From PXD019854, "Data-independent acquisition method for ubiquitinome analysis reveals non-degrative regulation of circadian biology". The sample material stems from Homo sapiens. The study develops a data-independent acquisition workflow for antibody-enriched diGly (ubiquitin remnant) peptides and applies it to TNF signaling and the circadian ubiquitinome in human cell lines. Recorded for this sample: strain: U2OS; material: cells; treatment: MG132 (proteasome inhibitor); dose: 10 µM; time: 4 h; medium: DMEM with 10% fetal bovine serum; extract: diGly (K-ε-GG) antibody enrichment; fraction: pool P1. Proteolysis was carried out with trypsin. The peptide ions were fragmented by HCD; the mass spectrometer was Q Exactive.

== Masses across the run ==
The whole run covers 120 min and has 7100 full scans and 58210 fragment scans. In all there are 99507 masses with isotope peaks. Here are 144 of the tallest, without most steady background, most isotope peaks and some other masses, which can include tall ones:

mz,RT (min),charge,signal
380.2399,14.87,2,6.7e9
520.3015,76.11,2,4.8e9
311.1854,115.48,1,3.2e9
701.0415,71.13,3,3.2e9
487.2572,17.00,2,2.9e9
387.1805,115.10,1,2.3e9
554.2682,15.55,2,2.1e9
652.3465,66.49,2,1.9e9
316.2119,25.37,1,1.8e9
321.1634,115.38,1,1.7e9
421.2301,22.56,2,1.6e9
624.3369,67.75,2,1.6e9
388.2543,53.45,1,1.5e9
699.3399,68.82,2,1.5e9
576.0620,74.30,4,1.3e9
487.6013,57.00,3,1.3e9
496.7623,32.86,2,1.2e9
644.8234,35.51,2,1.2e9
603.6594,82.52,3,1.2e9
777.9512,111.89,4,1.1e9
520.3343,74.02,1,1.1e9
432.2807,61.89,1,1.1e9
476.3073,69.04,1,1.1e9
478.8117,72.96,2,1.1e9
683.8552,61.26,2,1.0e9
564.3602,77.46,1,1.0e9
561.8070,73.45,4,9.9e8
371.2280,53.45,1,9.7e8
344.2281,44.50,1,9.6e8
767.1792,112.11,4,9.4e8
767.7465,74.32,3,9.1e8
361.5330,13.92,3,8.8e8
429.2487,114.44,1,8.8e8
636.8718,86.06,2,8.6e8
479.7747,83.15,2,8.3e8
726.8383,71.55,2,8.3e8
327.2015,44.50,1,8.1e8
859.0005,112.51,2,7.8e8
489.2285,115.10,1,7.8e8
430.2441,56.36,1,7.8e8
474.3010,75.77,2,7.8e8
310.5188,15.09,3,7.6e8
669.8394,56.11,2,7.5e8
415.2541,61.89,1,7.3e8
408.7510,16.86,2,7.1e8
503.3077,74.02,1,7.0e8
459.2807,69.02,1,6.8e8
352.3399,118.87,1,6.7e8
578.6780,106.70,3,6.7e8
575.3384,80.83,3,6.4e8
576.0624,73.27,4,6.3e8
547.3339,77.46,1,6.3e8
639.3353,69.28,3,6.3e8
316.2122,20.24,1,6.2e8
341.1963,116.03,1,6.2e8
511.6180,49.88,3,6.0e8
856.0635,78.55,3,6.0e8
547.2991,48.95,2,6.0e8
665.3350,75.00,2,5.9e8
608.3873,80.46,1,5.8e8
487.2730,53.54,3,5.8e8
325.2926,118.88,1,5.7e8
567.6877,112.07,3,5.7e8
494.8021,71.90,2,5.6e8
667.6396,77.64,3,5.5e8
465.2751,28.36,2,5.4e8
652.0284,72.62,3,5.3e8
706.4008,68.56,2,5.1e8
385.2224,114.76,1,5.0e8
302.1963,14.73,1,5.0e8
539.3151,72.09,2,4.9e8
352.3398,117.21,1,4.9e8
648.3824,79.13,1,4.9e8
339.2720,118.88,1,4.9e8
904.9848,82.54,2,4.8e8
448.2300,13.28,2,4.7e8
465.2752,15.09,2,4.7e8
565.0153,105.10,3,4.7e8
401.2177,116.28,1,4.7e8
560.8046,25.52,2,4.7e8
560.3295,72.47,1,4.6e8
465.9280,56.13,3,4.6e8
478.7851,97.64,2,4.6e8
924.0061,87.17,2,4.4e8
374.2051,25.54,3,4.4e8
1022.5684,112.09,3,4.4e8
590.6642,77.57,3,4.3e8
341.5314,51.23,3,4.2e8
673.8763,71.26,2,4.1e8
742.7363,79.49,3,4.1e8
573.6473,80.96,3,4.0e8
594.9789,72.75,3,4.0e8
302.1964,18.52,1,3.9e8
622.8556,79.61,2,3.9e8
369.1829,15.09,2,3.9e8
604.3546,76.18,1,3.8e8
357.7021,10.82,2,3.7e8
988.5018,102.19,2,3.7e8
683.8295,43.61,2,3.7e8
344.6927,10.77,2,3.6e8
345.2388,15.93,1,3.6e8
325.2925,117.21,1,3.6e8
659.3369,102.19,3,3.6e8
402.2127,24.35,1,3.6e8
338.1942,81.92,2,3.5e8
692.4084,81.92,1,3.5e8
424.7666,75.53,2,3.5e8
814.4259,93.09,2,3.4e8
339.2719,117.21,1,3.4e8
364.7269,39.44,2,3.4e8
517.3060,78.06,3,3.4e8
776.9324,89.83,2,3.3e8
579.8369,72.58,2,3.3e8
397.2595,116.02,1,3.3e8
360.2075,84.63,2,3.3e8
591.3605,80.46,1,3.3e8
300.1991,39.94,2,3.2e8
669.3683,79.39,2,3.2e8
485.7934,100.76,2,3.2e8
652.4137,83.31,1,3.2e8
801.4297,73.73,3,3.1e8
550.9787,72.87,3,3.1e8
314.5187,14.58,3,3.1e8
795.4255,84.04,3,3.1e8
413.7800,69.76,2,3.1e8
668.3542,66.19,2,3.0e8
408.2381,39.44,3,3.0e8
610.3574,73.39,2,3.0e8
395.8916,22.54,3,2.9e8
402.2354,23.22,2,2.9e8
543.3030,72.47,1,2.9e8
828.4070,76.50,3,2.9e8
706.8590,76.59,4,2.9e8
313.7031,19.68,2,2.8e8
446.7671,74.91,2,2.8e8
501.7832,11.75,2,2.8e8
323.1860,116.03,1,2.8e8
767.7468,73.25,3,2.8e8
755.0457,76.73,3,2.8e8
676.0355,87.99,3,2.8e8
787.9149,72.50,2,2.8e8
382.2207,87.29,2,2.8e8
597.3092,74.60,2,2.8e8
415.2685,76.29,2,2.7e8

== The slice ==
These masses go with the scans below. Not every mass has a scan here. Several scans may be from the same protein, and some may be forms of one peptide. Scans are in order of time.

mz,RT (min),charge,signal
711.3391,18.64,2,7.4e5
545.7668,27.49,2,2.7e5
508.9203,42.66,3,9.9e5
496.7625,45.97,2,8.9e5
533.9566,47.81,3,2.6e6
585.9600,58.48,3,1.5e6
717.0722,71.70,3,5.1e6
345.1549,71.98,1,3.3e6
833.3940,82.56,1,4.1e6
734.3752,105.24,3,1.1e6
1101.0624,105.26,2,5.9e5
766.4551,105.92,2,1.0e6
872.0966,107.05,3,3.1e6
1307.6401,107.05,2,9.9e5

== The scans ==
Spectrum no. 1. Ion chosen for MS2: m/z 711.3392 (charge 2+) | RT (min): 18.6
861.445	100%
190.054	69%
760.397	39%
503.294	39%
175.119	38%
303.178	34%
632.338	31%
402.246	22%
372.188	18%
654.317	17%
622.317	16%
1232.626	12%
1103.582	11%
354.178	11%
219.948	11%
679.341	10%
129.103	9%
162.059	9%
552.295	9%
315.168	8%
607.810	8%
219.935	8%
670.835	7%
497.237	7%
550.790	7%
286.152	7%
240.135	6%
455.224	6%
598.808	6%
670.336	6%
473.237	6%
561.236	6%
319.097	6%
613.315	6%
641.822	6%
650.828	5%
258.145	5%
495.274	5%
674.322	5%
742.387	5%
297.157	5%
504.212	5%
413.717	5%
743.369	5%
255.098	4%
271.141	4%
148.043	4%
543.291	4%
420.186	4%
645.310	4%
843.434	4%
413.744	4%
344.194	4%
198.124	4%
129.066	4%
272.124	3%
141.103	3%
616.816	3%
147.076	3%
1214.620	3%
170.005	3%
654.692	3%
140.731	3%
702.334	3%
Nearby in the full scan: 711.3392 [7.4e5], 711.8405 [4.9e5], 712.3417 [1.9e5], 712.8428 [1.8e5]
Ions assigned:
ion	m/z
y1	175.119
y2	303.178
y3	402.246
y4	503.294
y5	632.338
y6	760.397
y7	861.445
y8	1103.582
y8^2	552.295
y9	1232.626
y9^2	616.816
b1	190.054
b2	319.097
b3	561.236
y2-17	286.152
y6-18	742.387
y6-17	743.369
y6-17^2	372.188
y7-18	843.434
y8-18^2	543.291
y9-18	1214.620
y9-18^2	607.810
b2-64	255.098
b3-64	497.237
a1	162.059
prec-64^2	679.341
prec-18^2	702.334
internal K[+114.0429]T	344.194
internal EK[+114.0429]T-18	455.224
internal EK[+114.0429]T	473.237
Match: [+42.0106]-M[+15.9949]EK[+114.0429]TQETVQR
Probability: 0.99
Lower-ranked matches: none in contention
Source protein: Geranylgeranyl pyrophosphate synthase (GGPS1, O95749)

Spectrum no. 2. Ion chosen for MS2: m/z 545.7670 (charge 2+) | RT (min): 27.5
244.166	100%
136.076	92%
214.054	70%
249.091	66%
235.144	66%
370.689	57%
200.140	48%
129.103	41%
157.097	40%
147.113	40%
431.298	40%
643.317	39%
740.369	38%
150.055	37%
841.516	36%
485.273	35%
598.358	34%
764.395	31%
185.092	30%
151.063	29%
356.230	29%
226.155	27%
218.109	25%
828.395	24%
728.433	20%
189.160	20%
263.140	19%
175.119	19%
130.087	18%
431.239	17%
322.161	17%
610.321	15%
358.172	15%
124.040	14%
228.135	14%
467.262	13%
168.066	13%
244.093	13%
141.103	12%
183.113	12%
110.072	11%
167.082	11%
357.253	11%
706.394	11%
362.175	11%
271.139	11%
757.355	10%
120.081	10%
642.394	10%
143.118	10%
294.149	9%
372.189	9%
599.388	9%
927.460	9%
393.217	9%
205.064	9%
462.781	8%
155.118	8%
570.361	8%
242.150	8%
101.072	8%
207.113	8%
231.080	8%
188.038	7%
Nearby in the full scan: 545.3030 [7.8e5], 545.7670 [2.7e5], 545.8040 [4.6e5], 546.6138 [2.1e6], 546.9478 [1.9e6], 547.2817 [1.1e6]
Ions assigned:
ion	m/z
y1	147.113
y5	610.321
y6	757.355
y7	828.395
b2	263.140
y1-18	129.103
y1-17	130.087
y7-64	764.395
y8-64	927.460
a2	235.144
imm(Y)	136.076
Match: VYAM[+15.9949]YNSVK
Probability: 0.99
Lower-ranked matches: none in contention
Source protein: Fibronectin type III domain-containing protein 3B (FNDC3B, Q53EP0)

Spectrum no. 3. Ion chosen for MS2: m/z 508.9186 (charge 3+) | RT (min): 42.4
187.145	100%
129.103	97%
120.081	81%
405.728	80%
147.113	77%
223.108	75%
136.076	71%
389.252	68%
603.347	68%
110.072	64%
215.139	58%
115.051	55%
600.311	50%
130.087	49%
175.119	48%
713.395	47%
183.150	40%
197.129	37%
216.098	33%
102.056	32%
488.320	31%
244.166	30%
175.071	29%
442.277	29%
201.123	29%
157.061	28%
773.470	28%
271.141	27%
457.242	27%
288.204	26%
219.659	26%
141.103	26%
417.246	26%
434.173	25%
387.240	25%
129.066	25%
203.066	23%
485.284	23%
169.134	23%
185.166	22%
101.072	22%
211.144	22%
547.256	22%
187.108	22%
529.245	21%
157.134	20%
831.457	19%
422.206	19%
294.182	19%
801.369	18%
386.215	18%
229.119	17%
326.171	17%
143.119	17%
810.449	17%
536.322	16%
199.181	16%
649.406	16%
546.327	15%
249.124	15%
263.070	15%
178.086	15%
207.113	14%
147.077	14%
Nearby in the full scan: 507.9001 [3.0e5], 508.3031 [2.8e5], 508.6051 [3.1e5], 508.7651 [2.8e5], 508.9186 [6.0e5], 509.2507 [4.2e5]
Ions assigned:
ion	m/z
y1	147.113
y2	389.252
y3	488.320
y4	603.347
y6	831.457
b2	216.098
b4	434.173
b5	547.256
y1-18	129.103
y1-17	130.087
b5-18	529.245
Match: NTM[+15.9949]ALM[+15.9949]DLDVK[+114.0429]K
Probability: 0.99
Lower-ranked matches: none in contention
Source protein: Protein mono-ADP-ribosyltransferase PARP3 (PARP3, Q9Y6F1)

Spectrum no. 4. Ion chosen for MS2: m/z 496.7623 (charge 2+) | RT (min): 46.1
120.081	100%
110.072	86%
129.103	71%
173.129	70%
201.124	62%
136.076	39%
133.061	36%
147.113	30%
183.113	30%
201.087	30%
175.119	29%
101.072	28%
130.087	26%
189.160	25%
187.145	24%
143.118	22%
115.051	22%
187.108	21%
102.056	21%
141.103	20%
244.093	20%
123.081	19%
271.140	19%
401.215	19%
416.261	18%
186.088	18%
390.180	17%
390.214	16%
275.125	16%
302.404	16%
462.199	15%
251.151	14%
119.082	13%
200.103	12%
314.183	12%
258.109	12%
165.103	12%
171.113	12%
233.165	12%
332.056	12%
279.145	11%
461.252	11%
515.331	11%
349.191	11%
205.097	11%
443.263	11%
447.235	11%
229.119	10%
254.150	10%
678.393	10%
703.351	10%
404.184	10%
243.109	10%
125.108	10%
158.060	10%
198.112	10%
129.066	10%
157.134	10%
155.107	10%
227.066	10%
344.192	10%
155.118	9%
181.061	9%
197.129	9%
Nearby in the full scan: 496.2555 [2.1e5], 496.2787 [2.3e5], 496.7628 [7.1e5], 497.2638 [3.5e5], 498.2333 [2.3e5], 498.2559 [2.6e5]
Ions assigned: nothing assigned
Match: not identified

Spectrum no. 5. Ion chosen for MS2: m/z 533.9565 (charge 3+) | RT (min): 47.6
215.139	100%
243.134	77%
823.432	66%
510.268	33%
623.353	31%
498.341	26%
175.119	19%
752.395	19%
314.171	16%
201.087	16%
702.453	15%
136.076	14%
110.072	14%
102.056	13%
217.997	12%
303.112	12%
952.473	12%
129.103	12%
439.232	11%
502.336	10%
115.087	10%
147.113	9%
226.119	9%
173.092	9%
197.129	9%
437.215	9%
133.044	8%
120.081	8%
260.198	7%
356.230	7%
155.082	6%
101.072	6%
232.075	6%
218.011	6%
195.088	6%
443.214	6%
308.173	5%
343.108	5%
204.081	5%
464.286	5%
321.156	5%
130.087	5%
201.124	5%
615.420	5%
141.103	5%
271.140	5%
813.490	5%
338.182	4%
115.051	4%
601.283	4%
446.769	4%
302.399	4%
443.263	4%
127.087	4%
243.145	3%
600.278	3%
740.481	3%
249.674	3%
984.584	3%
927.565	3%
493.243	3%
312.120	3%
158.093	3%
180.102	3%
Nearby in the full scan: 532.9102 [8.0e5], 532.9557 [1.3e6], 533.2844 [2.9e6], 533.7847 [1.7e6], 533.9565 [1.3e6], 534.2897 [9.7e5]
Ions assigned:
ion	m/z
y1	147.113
y2	260.198
y3	502.336
y4	615.420
y5	702.453
y7	927.565
y7^2	464.286
y8	984.584
b2	243.134
y1-18	129.103
y1-17	130.087
y6-17	813.490
a2	215.139
internal AGP	226.119
internal AAAG	271.140
internal C[+57.0215]AA	303.112
internal SLK[+114.0429]	443.263
imm(Q)	101.072
imm(E)	102.056
imm(C(cam))	133.044
Match: LEC[+57.0215]AAAGPQSLK[+114.0429]LK
Probability: 0.98
Lower-ranked matches: none in contention
Source protein: Fibronectin type III domain-containing protein 3B (FNDC3B, Q53EP0)

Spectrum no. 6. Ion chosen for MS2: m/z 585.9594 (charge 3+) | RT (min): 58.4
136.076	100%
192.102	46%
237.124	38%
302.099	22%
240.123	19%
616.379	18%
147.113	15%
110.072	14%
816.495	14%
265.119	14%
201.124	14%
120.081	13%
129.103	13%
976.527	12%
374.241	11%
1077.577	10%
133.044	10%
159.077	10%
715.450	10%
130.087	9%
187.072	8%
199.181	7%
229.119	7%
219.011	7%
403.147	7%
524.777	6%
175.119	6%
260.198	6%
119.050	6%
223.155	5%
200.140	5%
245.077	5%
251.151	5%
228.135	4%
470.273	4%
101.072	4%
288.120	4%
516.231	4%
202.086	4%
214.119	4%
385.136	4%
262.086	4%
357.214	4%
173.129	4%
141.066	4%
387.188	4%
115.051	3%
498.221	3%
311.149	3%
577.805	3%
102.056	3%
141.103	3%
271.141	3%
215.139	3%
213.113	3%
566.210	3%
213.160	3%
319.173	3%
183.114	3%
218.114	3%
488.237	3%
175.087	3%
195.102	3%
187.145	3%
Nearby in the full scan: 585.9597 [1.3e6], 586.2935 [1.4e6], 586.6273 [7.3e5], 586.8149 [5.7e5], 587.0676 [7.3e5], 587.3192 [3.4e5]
Ions assigned:
ion	m/z
y1	147.113
y2	260.198
y3	374.241
y4	616.379
y5	715.450
y6	816.495
y7	976.527
y8	1077.577
b2	265.119
b5	566.210
y1-18	129.103
y1-17	130.087
y3-17	357.214
a2	237.124
internal TG-18	141.066
internal TG	159.077
internal TV-28	173.129
internal TV-18	183.114
internal GE	187.072
internal LT-28	187.145
internal NL-28	200.140
internal TV	201.124
internal LT	215.139
internal NL	228.135
internal DL	229.119
internal ED	245.077
internal TC[+57.0215]	262.086
internal TGE	288.120
internal GED	302.099
internal TGED	403.147
internal K[+114.0429]NL	470.273
imm(E)	102.056
imm(C(cam))	133.044
imm(Y)	136.076
Match: YTGEDLTC[+57.0215]TVK[+114.0429]NLK
Probability: 0.99
Lower-ranked matches: none in contention
Source protein: Fibronectin type III domain-containing protein 3B (FNDC3B, Q53EP0)

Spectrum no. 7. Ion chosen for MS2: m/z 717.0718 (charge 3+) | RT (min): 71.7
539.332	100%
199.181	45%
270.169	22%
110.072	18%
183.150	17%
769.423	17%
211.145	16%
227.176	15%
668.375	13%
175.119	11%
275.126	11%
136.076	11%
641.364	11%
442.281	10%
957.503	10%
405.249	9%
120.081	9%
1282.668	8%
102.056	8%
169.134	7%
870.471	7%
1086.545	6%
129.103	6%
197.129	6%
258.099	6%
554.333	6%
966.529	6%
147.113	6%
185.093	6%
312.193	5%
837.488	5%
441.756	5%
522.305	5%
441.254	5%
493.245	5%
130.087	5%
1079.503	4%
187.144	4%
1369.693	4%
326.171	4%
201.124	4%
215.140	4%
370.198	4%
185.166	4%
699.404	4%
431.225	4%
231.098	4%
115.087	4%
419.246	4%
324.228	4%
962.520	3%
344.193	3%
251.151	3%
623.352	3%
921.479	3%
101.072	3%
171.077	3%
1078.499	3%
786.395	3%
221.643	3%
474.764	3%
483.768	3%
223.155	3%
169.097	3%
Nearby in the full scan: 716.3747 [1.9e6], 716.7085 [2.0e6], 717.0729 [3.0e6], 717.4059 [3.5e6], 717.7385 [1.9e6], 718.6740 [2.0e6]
Ions assigned:
ion	m/z
y1	175.119
y4	442.281
y4^2	221.643
y5	539.332
y5^2	270.169
y6	668.375
y7	769.423
y8	870.471
y9	957.503
y10	1086.545
y12	1282.668
y13	1369.693
b2	227.176
b3	324.228
y5-17	522.305
a2	199.181
internal PA	169.097
internal PV-28	169.134
internal LP-28	183.150
internal SP	185.093
internal LT-28	187.144
internal PV	197.129
internal LP	211.145
internal LT	215.140
internal TE	231.098
internal PLT	312.193
internal PVE	326.171
internal TK[+114.0429]	344.193
internal TK[+114.0429]S	431.225
internal PLTK[+114.0429]	554.333
internal PLTK[+114.0429]S	641.364
imm(E)	102.056
Match: LLPLTK[+114.0429]SPVESTTEPPAVR
Probability: 0.90
Lower-ranked matches: none in contention
Source protein: Protein transport protein Sec24C (SEC24C, P53992)

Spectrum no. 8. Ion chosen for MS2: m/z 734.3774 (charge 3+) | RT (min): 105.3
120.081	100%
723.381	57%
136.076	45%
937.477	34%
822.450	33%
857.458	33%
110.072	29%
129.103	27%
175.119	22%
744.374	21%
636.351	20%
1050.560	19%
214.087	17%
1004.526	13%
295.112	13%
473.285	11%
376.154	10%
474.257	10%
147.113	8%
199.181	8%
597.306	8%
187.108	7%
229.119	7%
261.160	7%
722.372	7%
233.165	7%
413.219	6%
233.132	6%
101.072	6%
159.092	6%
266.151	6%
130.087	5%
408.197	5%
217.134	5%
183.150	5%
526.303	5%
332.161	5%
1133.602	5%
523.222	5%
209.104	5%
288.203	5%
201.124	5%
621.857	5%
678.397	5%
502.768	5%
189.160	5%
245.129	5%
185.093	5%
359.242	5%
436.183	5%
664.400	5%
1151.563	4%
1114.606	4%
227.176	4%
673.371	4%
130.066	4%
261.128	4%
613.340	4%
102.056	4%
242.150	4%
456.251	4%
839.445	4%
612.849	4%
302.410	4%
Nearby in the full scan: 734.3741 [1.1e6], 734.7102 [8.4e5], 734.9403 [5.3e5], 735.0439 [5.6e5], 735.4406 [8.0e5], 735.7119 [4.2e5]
Ions assigned:
ion	m/z
y1	175.119
y2	288.203
y3	359.242
y4	473.285
y5	636.351
y6	723.381
y7	822.450
y8	937.477
y9	1050.560
b2	245.129
b3	332.161
b6	597.306
b7	744.374
b8	857.458
b9	1004.526
b10	1151.563
y10-64	1133.602
b8-18	839.445
a2	217.134
internal PS	185.093
internal VS	187.108
internal ID-28	201.124
internal ID	229.119
internal M[+15.9949]I-28	233.132
internal FI-28	233.165
internal M[+15.9949]I	261.128
internal FI	261.160
internal PPA	266.151
internal FM[+15.9949]	295.112
internal M[+15.9949]ID	376.154
internal IFM[+15.9949]	408.197
internal PPAF	413.219
internal SYNA	436.183
internal FM[+15.9949]ID	523.222
internal PPAFI	526.303
internal PPAFIF	673.371
imm(F)	120.081
imm(Y)	136.076
Match: FPSPPAFIFM[+15.9949]IDVSYNAIR
Probability: 0.99
Lower-ranked matches: none in contention
Source protein: Protein transport protein Sec24C (SEC24C, P53992)

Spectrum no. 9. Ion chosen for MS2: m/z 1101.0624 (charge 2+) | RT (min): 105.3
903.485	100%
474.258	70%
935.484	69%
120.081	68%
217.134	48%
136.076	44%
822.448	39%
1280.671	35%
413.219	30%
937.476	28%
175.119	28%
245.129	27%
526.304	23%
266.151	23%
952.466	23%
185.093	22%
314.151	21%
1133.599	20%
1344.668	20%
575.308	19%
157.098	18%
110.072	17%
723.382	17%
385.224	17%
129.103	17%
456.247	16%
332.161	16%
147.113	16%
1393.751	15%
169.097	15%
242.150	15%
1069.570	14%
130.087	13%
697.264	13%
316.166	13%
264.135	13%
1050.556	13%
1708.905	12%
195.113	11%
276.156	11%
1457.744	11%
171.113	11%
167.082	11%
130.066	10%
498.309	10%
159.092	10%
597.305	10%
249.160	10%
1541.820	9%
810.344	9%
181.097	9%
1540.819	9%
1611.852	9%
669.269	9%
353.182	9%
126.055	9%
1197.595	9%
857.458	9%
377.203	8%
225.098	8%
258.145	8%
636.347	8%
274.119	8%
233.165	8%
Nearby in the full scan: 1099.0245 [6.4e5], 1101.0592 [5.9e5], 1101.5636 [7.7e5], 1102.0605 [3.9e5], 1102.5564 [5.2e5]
The same neutral mass as scan 8, in a different charge state and at about the same time. Recurring here: that scan's b6, b8, y1, y5, y6, y7, y8 and y9.
Ions assigned:
ion	m/z
y1	175.119
y5	636.347
y6	723.382
y7	822.448
y8	937.476
y9	1050.556
y10	1197.595
y11	1344.668
y12	1457.744
y16^2	935.484
b2	245.129
b3	332.161
b6	597.305
b8	857.458
y10-64	1133.599
y11-64	1280.671
y12-64	1393.751
y13-64	1540.819
y14-64	1611.852
y15-64	1708.905
y16-64^2	903.485
b3-18	314.151
a2	217.134
internal PPA	266.151
internal PAF	316.166
internal SPPA	353.182
internal PPAF	413.219
internal PPAFI	526.304
imm(F)	120.081
imm(Y)	136.076
y13-64 isotope	1541.820
Match: FPSPPAFIFM[+15.9949]IDVSYNAIR
Probability: 0.99
Lower-ranked matches: none in contention
Source protein: Protein transport protein Sec24C (SEC24C, P53992)

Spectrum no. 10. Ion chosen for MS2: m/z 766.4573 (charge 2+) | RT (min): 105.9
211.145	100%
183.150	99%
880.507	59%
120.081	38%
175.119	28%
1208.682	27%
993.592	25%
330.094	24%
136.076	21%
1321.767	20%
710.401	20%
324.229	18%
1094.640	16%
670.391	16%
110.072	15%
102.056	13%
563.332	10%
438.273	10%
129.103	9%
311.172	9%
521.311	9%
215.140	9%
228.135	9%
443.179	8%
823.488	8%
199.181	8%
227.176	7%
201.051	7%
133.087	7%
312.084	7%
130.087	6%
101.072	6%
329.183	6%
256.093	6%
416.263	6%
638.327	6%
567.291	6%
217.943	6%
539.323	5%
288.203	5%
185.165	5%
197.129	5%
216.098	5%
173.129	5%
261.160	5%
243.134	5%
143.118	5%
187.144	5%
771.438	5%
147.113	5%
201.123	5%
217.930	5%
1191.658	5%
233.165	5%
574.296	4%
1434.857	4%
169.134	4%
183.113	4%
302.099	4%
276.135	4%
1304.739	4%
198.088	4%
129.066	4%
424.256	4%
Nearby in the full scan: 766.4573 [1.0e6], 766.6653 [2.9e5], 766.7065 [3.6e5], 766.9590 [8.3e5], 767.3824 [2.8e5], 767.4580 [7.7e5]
Ions assigned:
ion	m/z
y1	175.119
y2	288.203
y3	416.263
y4	563.332
y5	710.401
y6	823.488
y7	880.507
y8	993.592
y9	1094.640
y10	1208.682
y11	1321.767
y12	1434.857
b2	211.145
b3	324.229
b4	438.273
b5	539.323
y10-17	1191.658
y11-17	1304.739
b5-18	521.311
a2	183.150
internal TL-28	187.144
internal TL-18	197.129
internal NT-18	198.088
internal LL-28	199.181
internal TL	215.140
internal NT	216.098
internal LL	227.176
internal LN	228.135
internal LF-28	233.165
internal LF	261.160
internal FQ	276.135
internal LNT-18	311.172
internal LNT	329.183
imm(Q)	101.072
imm(F)	120.081
Match: PLLNTLGLFFQIR
Probability: 0.99
Lower-ranked matches: none in contention
Source protein: Geranylgeranyl pyrophosphate synthase (GGPS1, O95749)

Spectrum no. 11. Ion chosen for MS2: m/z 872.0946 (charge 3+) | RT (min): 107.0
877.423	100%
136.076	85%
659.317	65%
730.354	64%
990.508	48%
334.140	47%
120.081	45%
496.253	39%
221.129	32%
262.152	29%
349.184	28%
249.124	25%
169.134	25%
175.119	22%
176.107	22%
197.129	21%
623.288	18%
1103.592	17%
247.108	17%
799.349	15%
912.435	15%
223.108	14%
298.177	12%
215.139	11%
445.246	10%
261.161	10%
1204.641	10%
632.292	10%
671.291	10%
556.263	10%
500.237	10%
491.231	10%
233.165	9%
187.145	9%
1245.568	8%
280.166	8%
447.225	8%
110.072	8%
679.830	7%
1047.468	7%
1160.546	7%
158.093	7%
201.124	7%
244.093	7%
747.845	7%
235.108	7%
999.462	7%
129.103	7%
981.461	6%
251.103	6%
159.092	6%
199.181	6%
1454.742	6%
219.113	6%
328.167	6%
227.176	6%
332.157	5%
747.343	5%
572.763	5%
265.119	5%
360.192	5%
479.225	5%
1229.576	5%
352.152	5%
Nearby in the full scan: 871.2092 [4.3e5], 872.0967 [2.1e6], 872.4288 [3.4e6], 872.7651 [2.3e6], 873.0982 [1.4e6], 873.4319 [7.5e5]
Ions assigned:
ion	m/z
y1	175.119
y2	262.152
y3	349.184
y4	496.253
y5	659.317
y6	730.354
y7	877.423
y8	990.508
y9	1103.592
y10	1204.641
y12	1454.742
b2	249.124
b4	445.246
b9	1047.468
b10	1160.546
y1-17	158.093
y3-17	332.157
y4-17	479.225
b3-18	328.167
b11-18	1229.576
a2	221.129
internal PV-28	169.134
internal TL-28	187.145
internal PV	197.129
internal LL-28	199.181
internal VT	201.124
internal TL	215.139
internal FA	219.113
internal SY-28	223.108
internal LL	227.176
internal LF-28	233.165
internal AY	235.108
internal DQ	244.093
internal YT-18	247.108
internal SY	251.103
internal LF	261.161
internal YT	265.119
internal TPV-18	280.166
internal TPV	298.177
internal SYT-18	334.140
internal SYT	352.152
internal PVTEE	556.263
internal PVTEED	671.291
imm(F)	120.081
imm(Y)	136.076
Match: FTPVTEEDQISYTLLFAYFSSR
Probability: 0.99
Lower-ranked matches: none in contention
Source protein: PHD finger protein 3 (PHF3, Q92576)

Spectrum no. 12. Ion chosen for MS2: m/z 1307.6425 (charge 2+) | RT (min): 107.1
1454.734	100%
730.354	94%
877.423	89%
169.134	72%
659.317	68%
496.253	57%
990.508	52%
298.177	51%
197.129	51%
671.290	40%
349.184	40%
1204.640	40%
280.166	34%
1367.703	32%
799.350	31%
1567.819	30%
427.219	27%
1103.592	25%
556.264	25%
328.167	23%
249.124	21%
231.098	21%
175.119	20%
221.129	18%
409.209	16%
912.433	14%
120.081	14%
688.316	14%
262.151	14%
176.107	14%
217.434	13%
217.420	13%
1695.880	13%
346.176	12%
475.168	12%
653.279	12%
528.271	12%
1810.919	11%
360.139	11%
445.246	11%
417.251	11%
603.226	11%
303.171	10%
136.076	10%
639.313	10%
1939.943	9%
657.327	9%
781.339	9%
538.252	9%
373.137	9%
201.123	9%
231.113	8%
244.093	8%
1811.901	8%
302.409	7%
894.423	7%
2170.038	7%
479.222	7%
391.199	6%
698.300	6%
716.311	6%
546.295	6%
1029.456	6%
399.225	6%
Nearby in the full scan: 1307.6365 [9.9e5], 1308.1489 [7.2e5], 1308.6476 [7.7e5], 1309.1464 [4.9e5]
The same neutral mass as scan 11, in a different charge state and at about the same time. Shared peaks include scan 11's y4, y5, y6, y7, y8, y9, y10 and y12.
Ions assigned:
ion	m/z
y1	175.119
y2	262.151
y3	349.184
y4	496.253
y5	659.317
y6	730.354
y7	877.423
y8	990.508
y9	1103.592
y10	1204.640
y11	1367.703
y12	1454.734
y13	1567.819
y14	1695.880
y15	1810.919
y16	1939.943
y18	2170.038
b2	249.124
b3	346.176
b4	445.246
b5	546.295
y4-17	479.222
b2-18	231.113
b3-18	328.167
b6-18	657.327
b9-18	1029.456
a2	221.129
a4	417.251
internal PV-28	169.134
internal PV	197.129
internal VT	201.123
internal TE	231.098
internal DQ	244.093
internal TPV-18	280.166
internal TPV	298.177
internal TEE	360.139
internal EDQ	373.137
internal TPVT	399.225
internal PVTE	427.219
internal TEED	475.168
internal PVTEE	556.264
internal PVTEED	671.290
imm(F)	120.081
imm(Y)	136.076
Match: FTPVTEEDQISYTLLFAYFSSR
Probability: 0.99
Lower-ranked matches: none in contention
Source protein: PHD finger protein 3 (PHF3, Q92576)

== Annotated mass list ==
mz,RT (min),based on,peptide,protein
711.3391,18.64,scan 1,[+42.0106]-M[+15.9949]EK[+114.0429]TQETVQR,GGPS1
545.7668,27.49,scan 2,VYAM[+15.9949]YNSVK,FNDC3B
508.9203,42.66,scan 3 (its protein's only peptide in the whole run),NTM[+15.9949]ALM[+15.9949]DLDVK[+114.0429]K,PARP3 (rests on one peptide)
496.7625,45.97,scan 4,not assigned,-
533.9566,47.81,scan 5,LEC[+57.0215]AAAGPQSLK[+114.0429]LK,FNDC3B
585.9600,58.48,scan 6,YTGEDLTC[+57.0215]TVK[+114.0429]NLK,FNDC3B
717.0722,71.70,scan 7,LLPLTK[+114.0429]SPVESTTEPPAVR,SEC24C
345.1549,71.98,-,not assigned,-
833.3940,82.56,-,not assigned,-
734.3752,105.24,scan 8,FPSPPAFIFM[+15.9949]IDVSYNAIR,SEC24C
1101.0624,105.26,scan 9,FPSPPAFIFM[+15.9949]IDVSYNAIR,SEC24C
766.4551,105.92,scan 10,PLLNTLGLFFQIR,GGPS1
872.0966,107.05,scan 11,FTPVTEEDQISYTLLFAYFSSR,PHF3
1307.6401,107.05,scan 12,FTPVTEEDQISYTLLFAYFSSR,PHF3

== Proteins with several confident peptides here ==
- Scans 1 and 10: 2 peptides of Geranylgeranyl pyrophosphate synthase (GGPS1, O95749). These scans cover residues 1-10 and 175-187 of its 300 residues.
- Scans 2, 5 and 6: 3 peptides of Fibronectin type III domain-containing protein 3B (FNDC3B, Q53EP0). These scans cover residues 355-363, 526-539 and 964-977 of its 1204 residues.
- Scans 7, 8 and 9: 2 peptides of Protein transport protein Sec24C (SEC24C, P53992). These scans cover residues 498-516 and 951-969 of its 1094 residues.